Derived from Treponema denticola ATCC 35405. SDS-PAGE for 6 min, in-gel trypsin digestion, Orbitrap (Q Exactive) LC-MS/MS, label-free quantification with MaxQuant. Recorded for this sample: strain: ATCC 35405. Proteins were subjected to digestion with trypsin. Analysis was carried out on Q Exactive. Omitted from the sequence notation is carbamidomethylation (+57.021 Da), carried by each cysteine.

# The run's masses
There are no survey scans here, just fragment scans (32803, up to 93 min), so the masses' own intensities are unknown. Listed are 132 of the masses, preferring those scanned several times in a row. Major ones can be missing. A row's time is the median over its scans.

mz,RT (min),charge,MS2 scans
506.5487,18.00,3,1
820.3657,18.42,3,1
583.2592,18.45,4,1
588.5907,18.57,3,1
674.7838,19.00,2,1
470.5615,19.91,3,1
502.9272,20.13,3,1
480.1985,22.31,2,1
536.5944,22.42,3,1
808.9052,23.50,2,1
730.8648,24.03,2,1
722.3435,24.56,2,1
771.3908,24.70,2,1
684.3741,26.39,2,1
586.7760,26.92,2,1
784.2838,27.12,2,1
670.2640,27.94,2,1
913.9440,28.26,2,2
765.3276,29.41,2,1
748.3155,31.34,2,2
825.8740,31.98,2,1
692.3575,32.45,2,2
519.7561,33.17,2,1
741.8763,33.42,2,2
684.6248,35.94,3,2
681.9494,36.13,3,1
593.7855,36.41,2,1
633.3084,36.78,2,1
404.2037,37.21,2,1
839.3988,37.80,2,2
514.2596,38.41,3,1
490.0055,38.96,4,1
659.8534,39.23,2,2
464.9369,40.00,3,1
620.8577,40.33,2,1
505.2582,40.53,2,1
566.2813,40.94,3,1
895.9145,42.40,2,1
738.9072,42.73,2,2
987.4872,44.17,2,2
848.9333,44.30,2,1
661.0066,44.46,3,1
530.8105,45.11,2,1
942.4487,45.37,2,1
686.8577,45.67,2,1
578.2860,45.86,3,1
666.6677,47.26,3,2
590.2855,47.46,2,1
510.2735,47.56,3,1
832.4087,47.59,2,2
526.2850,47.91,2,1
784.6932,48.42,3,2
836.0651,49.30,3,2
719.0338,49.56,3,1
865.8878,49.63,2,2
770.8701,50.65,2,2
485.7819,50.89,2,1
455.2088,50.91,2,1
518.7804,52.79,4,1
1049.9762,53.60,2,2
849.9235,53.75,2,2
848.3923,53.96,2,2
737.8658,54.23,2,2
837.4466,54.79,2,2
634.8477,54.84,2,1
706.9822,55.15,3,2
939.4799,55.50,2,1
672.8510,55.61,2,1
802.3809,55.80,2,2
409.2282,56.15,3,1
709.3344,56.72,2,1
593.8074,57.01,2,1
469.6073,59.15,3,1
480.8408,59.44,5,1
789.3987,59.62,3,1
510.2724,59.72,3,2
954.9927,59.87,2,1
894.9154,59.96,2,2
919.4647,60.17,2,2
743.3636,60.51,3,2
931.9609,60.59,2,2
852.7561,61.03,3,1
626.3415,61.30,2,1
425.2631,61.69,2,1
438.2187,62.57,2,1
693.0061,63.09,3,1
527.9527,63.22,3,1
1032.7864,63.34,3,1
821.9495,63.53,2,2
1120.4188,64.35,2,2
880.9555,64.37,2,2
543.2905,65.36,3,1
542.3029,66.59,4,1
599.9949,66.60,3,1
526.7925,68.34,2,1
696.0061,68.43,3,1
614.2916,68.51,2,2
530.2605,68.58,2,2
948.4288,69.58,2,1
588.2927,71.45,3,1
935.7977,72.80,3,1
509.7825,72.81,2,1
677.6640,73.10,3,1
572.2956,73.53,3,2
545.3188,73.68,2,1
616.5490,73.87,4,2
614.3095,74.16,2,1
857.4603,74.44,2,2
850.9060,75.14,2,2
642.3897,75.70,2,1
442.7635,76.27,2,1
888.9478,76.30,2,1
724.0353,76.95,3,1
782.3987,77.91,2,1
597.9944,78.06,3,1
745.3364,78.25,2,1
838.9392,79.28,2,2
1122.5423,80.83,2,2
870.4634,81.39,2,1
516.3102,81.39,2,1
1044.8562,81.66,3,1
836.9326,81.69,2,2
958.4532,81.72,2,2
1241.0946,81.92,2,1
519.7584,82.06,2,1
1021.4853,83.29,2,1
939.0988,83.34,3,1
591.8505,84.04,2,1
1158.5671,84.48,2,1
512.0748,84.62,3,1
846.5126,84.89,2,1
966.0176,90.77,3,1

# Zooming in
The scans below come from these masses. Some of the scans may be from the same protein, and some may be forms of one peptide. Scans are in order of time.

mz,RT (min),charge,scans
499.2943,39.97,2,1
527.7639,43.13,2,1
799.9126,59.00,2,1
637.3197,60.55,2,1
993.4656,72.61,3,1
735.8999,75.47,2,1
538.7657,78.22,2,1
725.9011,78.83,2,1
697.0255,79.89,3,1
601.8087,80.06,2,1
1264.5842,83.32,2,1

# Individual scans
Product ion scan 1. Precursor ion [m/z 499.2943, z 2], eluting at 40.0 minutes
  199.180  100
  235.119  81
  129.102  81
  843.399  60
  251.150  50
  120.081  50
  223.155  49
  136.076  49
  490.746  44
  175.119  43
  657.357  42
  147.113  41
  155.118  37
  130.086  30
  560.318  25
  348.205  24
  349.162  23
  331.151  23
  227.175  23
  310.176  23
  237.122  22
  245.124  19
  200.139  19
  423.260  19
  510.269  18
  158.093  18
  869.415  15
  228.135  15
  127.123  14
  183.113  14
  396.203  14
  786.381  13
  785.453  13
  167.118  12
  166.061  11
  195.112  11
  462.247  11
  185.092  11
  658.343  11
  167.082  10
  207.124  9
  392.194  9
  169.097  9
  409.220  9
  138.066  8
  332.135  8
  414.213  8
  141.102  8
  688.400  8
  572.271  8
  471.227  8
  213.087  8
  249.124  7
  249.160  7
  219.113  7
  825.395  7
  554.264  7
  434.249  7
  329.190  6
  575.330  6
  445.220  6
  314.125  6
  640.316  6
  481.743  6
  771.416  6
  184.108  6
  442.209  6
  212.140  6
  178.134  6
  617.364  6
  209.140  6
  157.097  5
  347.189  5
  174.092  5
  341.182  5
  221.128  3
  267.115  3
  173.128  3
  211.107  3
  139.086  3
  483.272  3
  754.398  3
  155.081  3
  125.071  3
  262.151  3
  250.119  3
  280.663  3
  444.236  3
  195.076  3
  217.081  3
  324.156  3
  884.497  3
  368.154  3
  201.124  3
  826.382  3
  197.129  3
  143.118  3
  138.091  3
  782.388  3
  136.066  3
Candidate: LLNPHIYK
Confidence: 99%
Other contenders: n/a
Protein: Nicotinate phosphoribosyltransferase (TDE_0174, Q73RB7)
Fragment annotation:
147.11: y1
310.18: y2
423.26: y3
560.32: y4
280.66: y4++
329.19: y5++
771.42: y6
884.50: y7
227.18: b2
575.33: b5
129.10: y1-H2O
130.09: y1-NH3
199.18: a2
348.21: internal-PHI
349.16: internal-NPH
414.21: internal-HIY
462.25: internal-LNPH
136.08: imm Y

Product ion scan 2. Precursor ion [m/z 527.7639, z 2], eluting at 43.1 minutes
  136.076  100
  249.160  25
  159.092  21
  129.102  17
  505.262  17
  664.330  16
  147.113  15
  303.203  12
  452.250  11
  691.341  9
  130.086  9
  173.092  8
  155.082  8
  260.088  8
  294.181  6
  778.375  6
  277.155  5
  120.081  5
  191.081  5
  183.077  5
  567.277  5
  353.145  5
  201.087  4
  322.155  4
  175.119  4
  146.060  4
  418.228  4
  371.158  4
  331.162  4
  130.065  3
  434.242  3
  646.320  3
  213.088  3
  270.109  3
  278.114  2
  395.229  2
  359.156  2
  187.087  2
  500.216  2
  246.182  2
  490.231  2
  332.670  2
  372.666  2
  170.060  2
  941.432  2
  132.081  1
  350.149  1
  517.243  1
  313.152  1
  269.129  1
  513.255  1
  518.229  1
Candidate: LYNPDGTFK
Confidence: 99%
Other contenders: n/a
Protein: Nicotinate phosphoribosyltransferase (TDE_0174, Q73RB7)
Fragment annotation:
147.11: y1
294.18: y2
395.23: y3
452.25: y4
567.28: y5
664.33: y6
332.67: y6++
778.38: y7
941.43: y8
277.16: b2
129.10: y1-H2O
130.09: y1-NH3
434.24: y4-H2O
646.32: y6-H2O
249.16: a2
213.09: internal-PD
270.11: internal-PDG
278.11: internal-YN
371.16: internal-PDGT
120.08: imm F
136.08: imm Y
Another precursor seems to contribute: EAYWSDGVK, 2+, precursor 527.75. Ions: b2 201.09, y2 246.18, y3 303.20, y4 418.23, y5 505.26, y6 691.34

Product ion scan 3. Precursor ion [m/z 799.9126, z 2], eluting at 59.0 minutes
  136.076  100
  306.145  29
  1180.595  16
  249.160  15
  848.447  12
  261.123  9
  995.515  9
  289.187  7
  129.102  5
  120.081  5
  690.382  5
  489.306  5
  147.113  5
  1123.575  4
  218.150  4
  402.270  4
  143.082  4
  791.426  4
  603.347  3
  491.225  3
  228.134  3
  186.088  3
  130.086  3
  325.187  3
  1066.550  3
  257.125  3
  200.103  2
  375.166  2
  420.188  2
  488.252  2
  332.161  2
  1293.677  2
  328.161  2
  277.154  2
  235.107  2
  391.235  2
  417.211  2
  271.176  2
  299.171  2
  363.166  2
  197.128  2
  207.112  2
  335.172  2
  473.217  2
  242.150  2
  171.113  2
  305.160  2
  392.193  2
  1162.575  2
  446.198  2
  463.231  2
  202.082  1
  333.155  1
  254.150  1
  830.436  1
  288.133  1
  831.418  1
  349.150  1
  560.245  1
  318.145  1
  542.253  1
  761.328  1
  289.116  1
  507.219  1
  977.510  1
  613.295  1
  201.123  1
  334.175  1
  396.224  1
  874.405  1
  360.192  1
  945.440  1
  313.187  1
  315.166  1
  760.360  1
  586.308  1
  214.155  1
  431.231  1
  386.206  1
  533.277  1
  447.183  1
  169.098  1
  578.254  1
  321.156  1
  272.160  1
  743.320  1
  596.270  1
Candidate: AAYIGGAFGTSNSLAAK
Confidence: 99%
Other contenders: n/a
Protein: Nicotinate phosphoribosyltransferase (TDE_0174, Q73RB7)
Fragment annotation:
147.11: y1
218.15: y2
289.19: y3
402.27: y4
489.31: y5
603.35: y6
690.38: y7
791.43: y8
848.45: y9
995.52: y10
1066.55: y11
1123.58: y12
1180.60: y13
1293.68: y14
143.08: b2
306.15: b3
533.28: b6
129.10: y1-H2O
130.09: y1-NH3
201.12: y2-NH3
271.18: y3-H2O
272.16: y3-NH3
830.44: y9-H2O
831.42: y9-NH3
977.51: y10-H2O
1162.58: y13-H2O
288.13: b3-H2O
171.11: internal-IG
186.09: internal-GGA
202.08: internal-SN
207.11: internal-AY-CO
228.13: internal-IGG
235.11: internal-AY
249.16: internal-YI-CO
277.15: internal-YI
289.12: internal-SNS
299.17: internal-IGGA
315.17: internal-NSL
333.16: internal-GGAF
334.18: internal-YIG
386.21: internal-NSLA
120.08: imm F
136.08: imm Y

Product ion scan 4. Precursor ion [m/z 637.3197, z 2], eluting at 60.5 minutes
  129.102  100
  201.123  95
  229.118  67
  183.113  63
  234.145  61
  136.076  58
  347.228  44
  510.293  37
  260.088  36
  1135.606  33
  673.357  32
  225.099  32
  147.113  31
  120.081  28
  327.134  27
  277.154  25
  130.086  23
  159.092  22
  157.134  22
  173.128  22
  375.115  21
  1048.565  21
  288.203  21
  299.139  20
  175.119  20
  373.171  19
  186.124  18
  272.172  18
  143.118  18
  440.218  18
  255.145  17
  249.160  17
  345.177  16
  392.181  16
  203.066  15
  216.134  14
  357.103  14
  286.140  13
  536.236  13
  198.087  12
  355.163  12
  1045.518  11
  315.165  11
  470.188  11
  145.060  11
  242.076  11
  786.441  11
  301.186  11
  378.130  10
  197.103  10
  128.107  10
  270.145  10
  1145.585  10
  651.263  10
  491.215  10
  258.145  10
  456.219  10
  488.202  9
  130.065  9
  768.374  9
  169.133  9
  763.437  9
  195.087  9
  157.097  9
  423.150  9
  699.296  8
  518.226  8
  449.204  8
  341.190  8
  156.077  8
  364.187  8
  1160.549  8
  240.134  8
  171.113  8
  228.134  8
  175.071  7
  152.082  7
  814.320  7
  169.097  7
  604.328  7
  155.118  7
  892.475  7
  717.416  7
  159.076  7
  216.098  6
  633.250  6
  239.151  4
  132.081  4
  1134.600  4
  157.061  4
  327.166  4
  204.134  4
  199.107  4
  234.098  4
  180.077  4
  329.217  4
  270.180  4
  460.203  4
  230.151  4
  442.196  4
Candidate: LDSGDIYYLSK
Confidence: 98%
Other contenders: n/a
Protein: Nicotinate phosphoribosyltransferase (TDE_0174, Q73RB7)
Fragment annotation:
147.11: y1
234.15: y2
347.23: y3
510.29: y4
673.36: y5
786.44: y6
1045.52: y9
1160.55: y10
229.12: b2
373.17: b4
488.20: b5
129.10: y1-H2O
130.09: y1-NH3
216.13: y2-H2O
329.22: y3-H2O
355.16: b4-H2O
470.19: b5-H2O
201.12: a2
345.18: a4
460.20: a5
242.08: internal-DSG-H2O
260.09: internal-DSG
286.14: internal-GDI
364.19: internal-YLS
375.12: internal-DSGD
392.18: internal-DIY
440.22: internal-IYY
449.20: internal-GDIY
136.08: imm Y

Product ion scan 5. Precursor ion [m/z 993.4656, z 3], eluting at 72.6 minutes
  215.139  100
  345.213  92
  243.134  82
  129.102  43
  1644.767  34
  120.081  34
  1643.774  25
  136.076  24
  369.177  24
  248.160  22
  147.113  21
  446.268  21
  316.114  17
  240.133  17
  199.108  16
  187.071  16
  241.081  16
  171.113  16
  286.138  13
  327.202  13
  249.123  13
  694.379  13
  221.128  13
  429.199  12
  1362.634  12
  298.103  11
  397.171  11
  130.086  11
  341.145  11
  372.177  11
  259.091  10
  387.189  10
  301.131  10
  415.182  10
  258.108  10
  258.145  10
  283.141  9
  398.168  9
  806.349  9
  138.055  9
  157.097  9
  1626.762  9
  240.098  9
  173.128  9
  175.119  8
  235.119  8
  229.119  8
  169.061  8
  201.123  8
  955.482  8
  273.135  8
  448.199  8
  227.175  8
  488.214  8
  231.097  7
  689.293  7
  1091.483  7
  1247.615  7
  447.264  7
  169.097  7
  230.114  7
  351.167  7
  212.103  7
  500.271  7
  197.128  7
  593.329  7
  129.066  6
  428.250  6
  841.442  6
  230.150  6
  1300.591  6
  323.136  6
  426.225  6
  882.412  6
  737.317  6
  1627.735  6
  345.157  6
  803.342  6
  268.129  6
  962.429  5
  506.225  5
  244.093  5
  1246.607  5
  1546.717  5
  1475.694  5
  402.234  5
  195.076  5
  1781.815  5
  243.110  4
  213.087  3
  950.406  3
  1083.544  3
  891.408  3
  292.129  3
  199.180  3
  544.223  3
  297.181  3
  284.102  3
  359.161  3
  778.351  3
Candidate: IEEGVEQTFYHPANDYQNFTFTPTK selected as M+2
Confidence: 98%
Other contenders: n/a
Protein: Nicotinate phosphoribosyltransferase (TDE_0174, Q73RB7)
Fragment annotation:
147.11: y1
248.16: y2
345.21: y3
446.27: y4
593.33: y5
694.38: y6
841.44: y7
955.48: y8
1083.54: y9
1246.61: y10
1475.69: y12
1546.72: y13
1643.77: y14
243.13: b2
372.18: b3
429.20: b4
129.10: y1-H2O
130.09: y1-NH3
230.15: y2-H2O
327.20: y3-H2O
428.25: y4-H2O
1626.76: y14-NH3
882.41: y15-NH3++
215.14: a2
157.10: internal-GV
169.06: internal-EG-H2O
169.10: internal-PA
171.11: internal-TP-CO
187.07: internal-EG
199.11: internal-TP
201.12: internal-VE-CO
212.10: internal-QT-H2O
221.13: internal-TF-CO
229.12: internal-VE
230.11: internal-QT
231.10: internal-EE-CO
235.12: internal-HP
240.10: internal-EQ-H2O
241.08: internal-EE-H2O
243.11: internal-QN
249.12: internal-TF
258.11: internal-EQ
259.09: internal-EE
268.13: internal-EGV-H2O
273.14: internal-YH-CO
283.14: internal-PAN
286.14: internal-EGV
292.13: internal-YQ
298.10: internal-EEG-H2O
301.13: internal-YH
316.11: internal-EEG
398.17: internal-PAND
415.18: internal-EEGV
448.20: internal-FYH
506.23: internal-EQTF
689.29: internal-PANDYQ
120.08: imm F
136.08: imm Y
1247.62: y10 M+1
1644.77: y14 M+1

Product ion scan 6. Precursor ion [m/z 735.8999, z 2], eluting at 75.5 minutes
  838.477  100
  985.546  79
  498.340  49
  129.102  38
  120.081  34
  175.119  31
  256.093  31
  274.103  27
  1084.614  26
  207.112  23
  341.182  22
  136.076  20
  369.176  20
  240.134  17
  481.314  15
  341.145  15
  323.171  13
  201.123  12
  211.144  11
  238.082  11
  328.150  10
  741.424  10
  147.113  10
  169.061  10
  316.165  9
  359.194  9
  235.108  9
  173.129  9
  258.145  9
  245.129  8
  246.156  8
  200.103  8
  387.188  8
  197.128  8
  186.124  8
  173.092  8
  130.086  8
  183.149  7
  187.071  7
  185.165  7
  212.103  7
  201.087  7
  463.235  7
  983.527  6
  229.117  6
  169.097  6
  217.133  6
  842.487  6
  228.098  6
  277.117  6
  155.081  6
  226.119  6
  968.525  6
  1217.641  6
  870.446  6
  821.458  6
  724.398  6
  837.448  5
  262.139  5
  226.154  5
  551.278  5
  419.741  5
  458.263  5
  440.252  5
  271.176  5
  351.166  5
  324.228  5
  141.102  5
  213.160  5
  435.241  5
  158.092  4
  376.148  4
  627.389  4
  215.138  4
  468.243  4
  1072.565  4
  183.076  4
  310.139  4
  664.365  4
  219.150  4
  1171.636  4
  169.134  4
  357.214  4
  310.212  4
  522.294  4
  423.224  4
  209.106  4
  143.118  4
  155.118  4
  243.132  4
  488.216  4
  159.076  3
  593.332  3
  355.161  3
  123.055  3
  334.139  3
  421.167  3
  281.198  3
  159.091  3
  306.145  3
Candidate: EGSLVFPNEPLIR
Confidence: 99%
Other contenders: n/a
Protein: Nicotinate phosphoribosyltransferase (TDE_0174, Q73RB7)
Fragment annotation:
175.12: y1
498.34: y4
741.42: y6
838.48: y7
419.74: y7++
985.55: y8
1084.61: y9
187.07: b2
274.10: b3
387.19: b4
158.09: y1-NH3
271.18: y2-NH3
481.31: y4-NH3
724.40: y6-NH3
821.46: y7-NH3
968.53: y8-NH3
169.06: b2-H2O
256.09: b3-H2O
369.18: b4-H2O
468.24: b5-H2O
159.08: a2
359.19: a4
173.13: internal-SL-CO
183.15: internal-PL-CO
185.17: internal-LV-CO
201.12: internal-SL
211.14: internal-PL
212.10: internal-PN
213.16: internal-LV
217.13: internal-FP-CO
240.13: internal-GSL-H2O
245.13: internal-FP
258.15: internal-GSL
324.23: internal-PLI
341.15: internal-PNE
357.21: internal-GSLV
488.22: internal-FPNE
551.28: internal-PNEPL
664.37: internal-PNEPLI
120.08: imm F

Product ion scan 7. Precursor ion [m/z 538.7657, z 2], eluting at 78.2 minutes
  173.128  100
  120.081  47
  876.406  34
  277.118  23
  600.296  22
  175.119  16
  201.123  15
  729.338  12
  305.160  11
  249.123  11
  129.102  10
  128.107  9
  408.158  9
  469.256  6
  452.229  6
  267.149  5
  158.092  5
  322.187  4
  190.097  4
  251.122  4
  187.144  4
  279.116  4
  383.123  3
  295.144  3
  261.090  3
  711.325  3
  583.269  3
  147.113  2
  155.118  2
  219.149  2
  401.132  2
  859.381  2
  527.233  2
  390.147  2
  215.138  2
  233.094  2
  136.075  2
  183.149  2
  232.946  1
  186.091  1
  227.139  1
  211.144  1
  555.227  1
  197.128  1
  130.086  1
Candidate: TVFEMFFR
Confidence: 99%
Other contenders: n/a
Protein: Nicotinate phosphoribosyltransferase (TDE_0174, Q73RB7)
Fragment annotation:
175.12: y1
322.19: y2
469.26: y3
600.30: y4
729.34: y5
876.41: y6
201.12: b2
158.09: y1-NH3
305.16: y2-NH3
452.23: y3-NH3
583.27: y4-NH3
711.33: y5-H2O
859.38: y6-NH3
173.13: a2
233.09: internal-EM-CO
249.12: internal-FE-CO
251.12: internal-MF-CO
261.09: internal-EM
267.15: internal-FF-CO
277.12: internal-FE
279.12: internal-MF
295.14: internal-FF
390.15: internal-FEM-H2O
408.16: internal-FEM
555.23: internal-FEMF
120.08: imm F

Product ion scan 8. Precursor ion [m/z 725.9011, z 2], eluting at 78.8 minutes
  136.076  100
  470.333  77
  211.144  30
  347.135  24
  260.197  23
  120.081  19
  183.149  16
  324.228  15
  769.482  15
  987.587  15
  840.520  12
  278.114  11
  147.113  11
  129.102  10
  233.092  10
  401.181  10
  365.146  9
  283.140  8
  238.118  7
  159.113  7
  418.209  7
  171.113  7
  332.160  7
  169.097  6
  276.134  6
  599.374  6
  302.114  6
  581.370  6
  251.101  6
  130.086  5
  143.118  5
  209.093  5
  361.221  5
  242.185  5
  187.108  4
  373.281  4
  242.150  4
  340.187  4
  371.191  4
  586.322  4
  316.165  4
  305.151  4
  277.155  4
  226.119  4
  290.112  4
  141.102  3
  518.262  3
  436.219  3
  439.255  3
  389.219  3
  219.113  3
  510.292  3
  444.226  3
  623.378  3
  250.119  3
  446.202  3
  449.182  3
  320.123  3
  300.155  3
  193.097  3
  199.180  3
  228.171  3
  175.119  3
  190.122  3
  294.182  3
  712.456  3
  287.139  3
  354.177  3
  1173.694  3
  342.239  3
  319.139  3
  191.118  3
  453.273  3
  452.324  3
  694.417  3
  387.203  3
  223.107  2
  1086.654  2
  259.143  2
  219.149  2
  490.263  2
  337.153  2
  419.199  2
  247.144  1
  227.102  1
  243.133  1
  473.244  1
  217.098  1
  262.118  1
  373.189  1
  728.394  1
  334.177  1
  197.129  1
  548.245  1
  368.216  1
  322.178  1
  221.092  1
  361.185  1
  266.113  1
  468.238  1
Candidate: GGYSVFAGLEPLLK
Confidence: 99%
Other contenders: n/a
Protein: Nicotinate phosphoribosyltransferase (TDE_0174, Q73RB7)
Fragment annotation:
147.11: y1
260.20: y2
373.28: y3
470.33: y4
599.37: y5
712.46: y6
769.48: y7
840.52: y8
987.59: y9
1086.65: y10
1173.69: y11
278.11: b3
365.15: b4
129.10: y1-H2O
130.09: y1-NH3
242.19: y2-H2O
452.32: y4-H2O
581.37: y5-H2O
347.14: b4-H2O
446.20: b5-H2O
250.12: a3
337.15: a4
143.12: internal-GL-CO
159.11: internal-SV-CO
169.10: internal-SV-H2O
171.11: internal-GL
183.15: internal-PL-CO
187.11: internal-SV
191.12: internal-FA-CO
193.10: internal-GY-CO
209.09: internal-EP-H2O
211.14: internal-PL
219.11: internal-FA
219.15: internal-VF-CO
221.09: internal-GY
223.11: internal-YS-CO
227.10: internal-EP
233.09: internal-YS-H2O
242.15: internal-AGL
243.13: internal-LE
247.14: internal-VF
251.10: internal-YS
276.13: internal-FAG
300.16: internal-GLE
316.17: internal-SVF-H2O
322.18: internal-LEP-H2O
324.23: internal-PLL
334.18: internal-SVF
340.19: internal-LEP
371.19: internal-AGLE
389.22: internal-FAGL
453.27: internal-LEPL
120.08: imm F
136.08: imm Y

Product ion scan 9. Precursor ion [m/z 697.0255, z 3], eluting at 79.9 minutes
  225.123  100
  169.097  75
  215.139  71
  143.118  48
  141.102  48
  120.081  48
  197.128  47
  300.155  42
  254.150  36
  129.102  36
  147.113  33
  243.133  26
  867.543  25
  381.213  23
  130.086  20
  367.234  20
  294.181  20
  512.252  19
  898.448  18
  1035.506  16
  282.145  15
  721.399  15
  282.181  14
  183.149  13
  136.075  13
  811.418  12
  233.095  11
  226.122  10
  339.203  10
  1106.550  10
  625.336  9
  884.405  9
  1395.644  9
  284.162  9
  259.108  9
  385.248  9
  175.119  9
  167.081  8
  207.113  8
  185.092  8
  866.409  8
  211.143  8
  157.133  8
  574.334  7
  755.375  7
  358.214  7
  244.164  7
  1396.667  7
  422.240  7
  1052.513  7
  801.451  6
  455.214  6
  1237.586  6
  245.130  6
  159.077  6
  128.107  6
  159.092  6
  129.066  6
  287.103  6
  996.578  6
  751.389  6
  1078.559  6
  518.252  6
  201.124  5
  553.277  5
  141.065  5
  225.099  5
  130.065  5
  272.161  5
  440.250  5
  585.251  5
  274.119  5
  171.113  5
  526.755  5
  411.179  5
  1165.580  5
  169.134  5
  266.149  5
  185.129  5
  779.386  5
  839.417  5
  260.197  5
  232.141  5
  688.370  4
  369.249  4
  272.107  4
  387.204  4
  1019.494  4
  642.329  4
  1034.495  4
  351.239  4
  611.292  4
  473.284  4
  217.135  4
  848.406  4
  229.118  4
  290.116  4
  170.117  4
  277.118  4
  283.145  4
Candidate: ELGIPALGTMAHSWIMSFK
Confidence: 99%
Other contenders: n/a
Protein: Nicotinate phosphoribosyltransferase (TDE_0174, Q73RB7)
Fragment annotation:
147.11: y1
294.18: y2
381.21: y3
512.25: y4
625.34: y5
811.42: y6
898.45: y7
1035.51: y8
518.25: y8++
1106.55: y9
1237.59: y10
1395.64: y12
243.13: b2
300.16: b3
129.10: y1-H2O
130.09: y1-NH3
225.12: b2-H2O
282.15: b3-H2O
215.14: a2
272.16: a3
272.11: internal-GTM-H2O
282.18: internal-IPA
290.12: internal-GTM
339.20: internal-GIPA
387.20: internal-SWI
411.18: internal-HSW
440.25: internal-PALGT
120.08: imm F
159.09: imm W

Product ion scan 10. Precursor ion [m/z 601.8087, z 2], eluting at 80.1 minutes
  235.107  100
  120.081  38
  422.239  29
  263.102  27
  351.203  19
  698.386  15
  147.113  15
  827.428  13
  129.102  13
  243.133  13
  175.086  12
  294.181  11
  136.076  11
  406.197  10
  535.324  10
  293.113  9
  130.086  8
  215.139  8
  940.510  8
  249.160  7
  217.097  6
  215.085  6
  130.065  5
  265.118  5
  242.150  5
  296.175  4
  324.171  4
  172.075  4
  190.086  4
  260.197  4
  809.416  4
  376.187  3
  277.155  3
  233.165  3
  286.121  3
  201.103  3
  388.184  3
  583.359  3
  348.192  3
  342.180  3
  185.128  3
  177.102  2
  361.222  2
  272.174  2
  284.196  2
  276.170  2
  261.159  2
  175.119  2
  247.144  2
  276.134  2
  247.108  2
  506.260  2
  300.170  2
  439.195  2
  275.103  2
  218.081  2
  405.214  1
Candidate: DFLEYIAGFK
Confidence: 99%
Other contenders: n/a
Protein: Nicotinate phosphoribosyltransferase (TDE_0174, Q73RB7)
Fragment annotation:
147.11: y1
294.18: y2
351.20: y3
422.24: y4
535.32: y5
698.39: y6
827.43: y7
940.51: y8
263.10: b2
376.19: b3
129.10: y1-H2O
130.09: y1-NH3
276.17: y2-H2O
277.16: y2-NH3
405.21: y4-NH3
809.42: y7-H2O
235.11: a2
348.19: a3
185.13: internal-IA
215.14: internal-LE-CO
233.17: internal-FL-CO
242.15: internal-IAG
243.13: internal-LE
261.16: internal-FL
265.12: internal-EY-CO
275.10: internal-EY-H2O
276.13: internal-AGF
293.11: internal-EY
388.18: internal-LEY-H2O
406.20: internal-LEY
120.08: imm F
136.08: imm Y

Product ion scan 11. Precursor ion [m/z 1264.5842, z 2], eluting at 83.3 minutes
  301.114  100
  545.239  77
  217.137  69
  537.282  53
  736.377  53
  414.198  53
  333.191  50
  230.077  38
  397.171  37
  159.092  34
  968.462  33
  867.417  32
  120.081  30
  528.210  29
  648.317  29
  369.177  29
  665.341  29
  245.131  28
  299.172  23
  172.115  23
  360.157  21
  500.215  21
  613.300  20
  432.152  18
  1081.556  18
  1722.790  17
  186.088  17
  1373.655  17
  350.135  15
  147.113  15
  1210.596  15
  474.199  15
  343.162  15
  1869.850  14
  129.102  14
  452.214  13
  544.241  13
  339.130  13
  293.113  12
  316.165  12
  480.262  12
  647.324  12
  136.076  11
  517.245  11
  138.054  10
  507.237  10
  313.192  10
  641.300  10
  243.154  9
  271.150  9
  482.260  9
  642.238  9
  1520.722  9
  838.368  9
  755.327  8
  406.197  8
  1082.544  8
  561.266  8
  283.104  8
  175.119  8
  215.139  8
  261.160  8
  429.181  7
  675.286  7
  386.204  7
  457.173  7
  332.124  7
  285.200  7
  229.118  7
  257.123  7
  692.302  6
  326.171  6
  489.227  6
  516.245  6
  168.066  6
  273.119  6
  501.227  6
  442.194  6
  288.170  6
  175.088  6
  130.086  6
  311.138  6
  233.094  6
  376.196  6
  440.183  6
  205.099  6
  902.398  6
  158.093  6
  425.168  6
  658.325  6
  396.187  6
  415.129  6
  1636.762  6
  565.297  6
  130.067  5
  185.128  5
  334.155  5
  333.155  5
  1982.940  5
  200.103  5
Candidate: MIDNALFSDFYELTMAQGFWK selected as M+1
Confidence: 99%
Other contenders: n/a
Protein: Nicotinate phosphoribosyltransferase (TDE_0174, Q73RB7)
Fragment annotation:
147.11: y1
333.19: y2
480.26: y3
537.28: y4
665.34: y5
736.38: y6
867.42: y7
968.46: y8
1081.56: y9
1210.60: y10
1373.66: y11
1520.72: y12
1722.79: y14
1869.85: y15
1982.94: y16
245.13: b2
360.16: b3
474.20: b4
545.24: b5
658.33: b6
129.10: y1-H2O
130.09: y1-NH3
316.17: y2-NH3
648.32: y5-NH3
457.17: b4-NH3
528.21: b5-NH3
641.30: b6-NH3
217.14: a2
517.25: a5
158.09: internal-NA-CO
185.13: internal-AL
186.09: internal-NA
200.10: internal-AQ
205.10: internal-GF
215.14: internal-LT
229.12: internal-ID
230.08: internal-DN
233.09: internal-TM
257.12: internal-AQG
261.16: internal-LF
293.11: internal-YE
299.17: internal-NAL
301.11: internal-DNA
311.14: internal-FY
332.12: internal-FSD-H2O
333.16: internal-QGF
334.16: internal-FW
343.16: internal-IDN
350.14: internal-FSD
406.20: internal-YEL
414.20: internal-IDNA
440.18: internal-FYE
120.08: imm F
136.08: imm Y
159.09: imm W

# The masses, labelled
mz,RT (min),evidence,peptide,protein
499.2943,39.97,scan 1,LLNPHIYK,Nicotinate phosphoribosyltransferase (Q73RB7)
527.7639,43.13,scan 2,LYNPDGTFK,Nicotinate phosphoribosyltransferase (Q73RB7)
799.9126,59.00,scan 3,AAYIGGAFGTSNSLAAK,Nicotinate phosphoribosyltransferase (Q73RB7)
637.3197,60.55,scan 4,LDSGDIYYLSK,Nicotinate phosphoribosyltransferase (Q73RB7)
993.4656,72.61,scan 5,IEEGVEQTFYHPANDYQNFTFTPTK selected as M+2,Nicotinate phosphoribosyltransferase (Q73RB7)
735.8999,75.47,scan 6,EGSLVFPNEPLIR,Nicotinate phosphoribosyltransferase (Q73RB7)
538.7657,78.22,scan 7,TVFEMFFR,Nicotinate phosphoribosyltransferase (Q73RB7)
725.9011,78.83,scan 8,GGYSVFAGLEPLLK,Nicotinate phosphoribosyltransferase (Q73RB7)
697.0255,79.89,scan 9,ELGIPALGTMAHSWIMSFK,Nicotinate phosphoribosyltransferase (Q73RB7)
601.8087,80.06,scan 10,DFLEYIAGFK,Nicotinate phosphoribosyltransferase (Q73RB7)
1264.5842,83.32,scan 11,MIDNALFSDFYELTMAQGFWK selected as M+1,Nicotinate phosphoribosyltransferase (Q73RB7)

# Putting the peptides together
- Scans 1, 2, 3, 4, 5, 6, 7, 8, 9, 10 and 11: 11 peptides of Nicotinate phosphoribosyltransferase (TDE_0174, Q73RB7). These scans cover residues 1-21, 28-35, 41-54, 78-87, 97-109, 170-205, 257-267, 363-371, 382-406 and 448-455 of its 478 residues.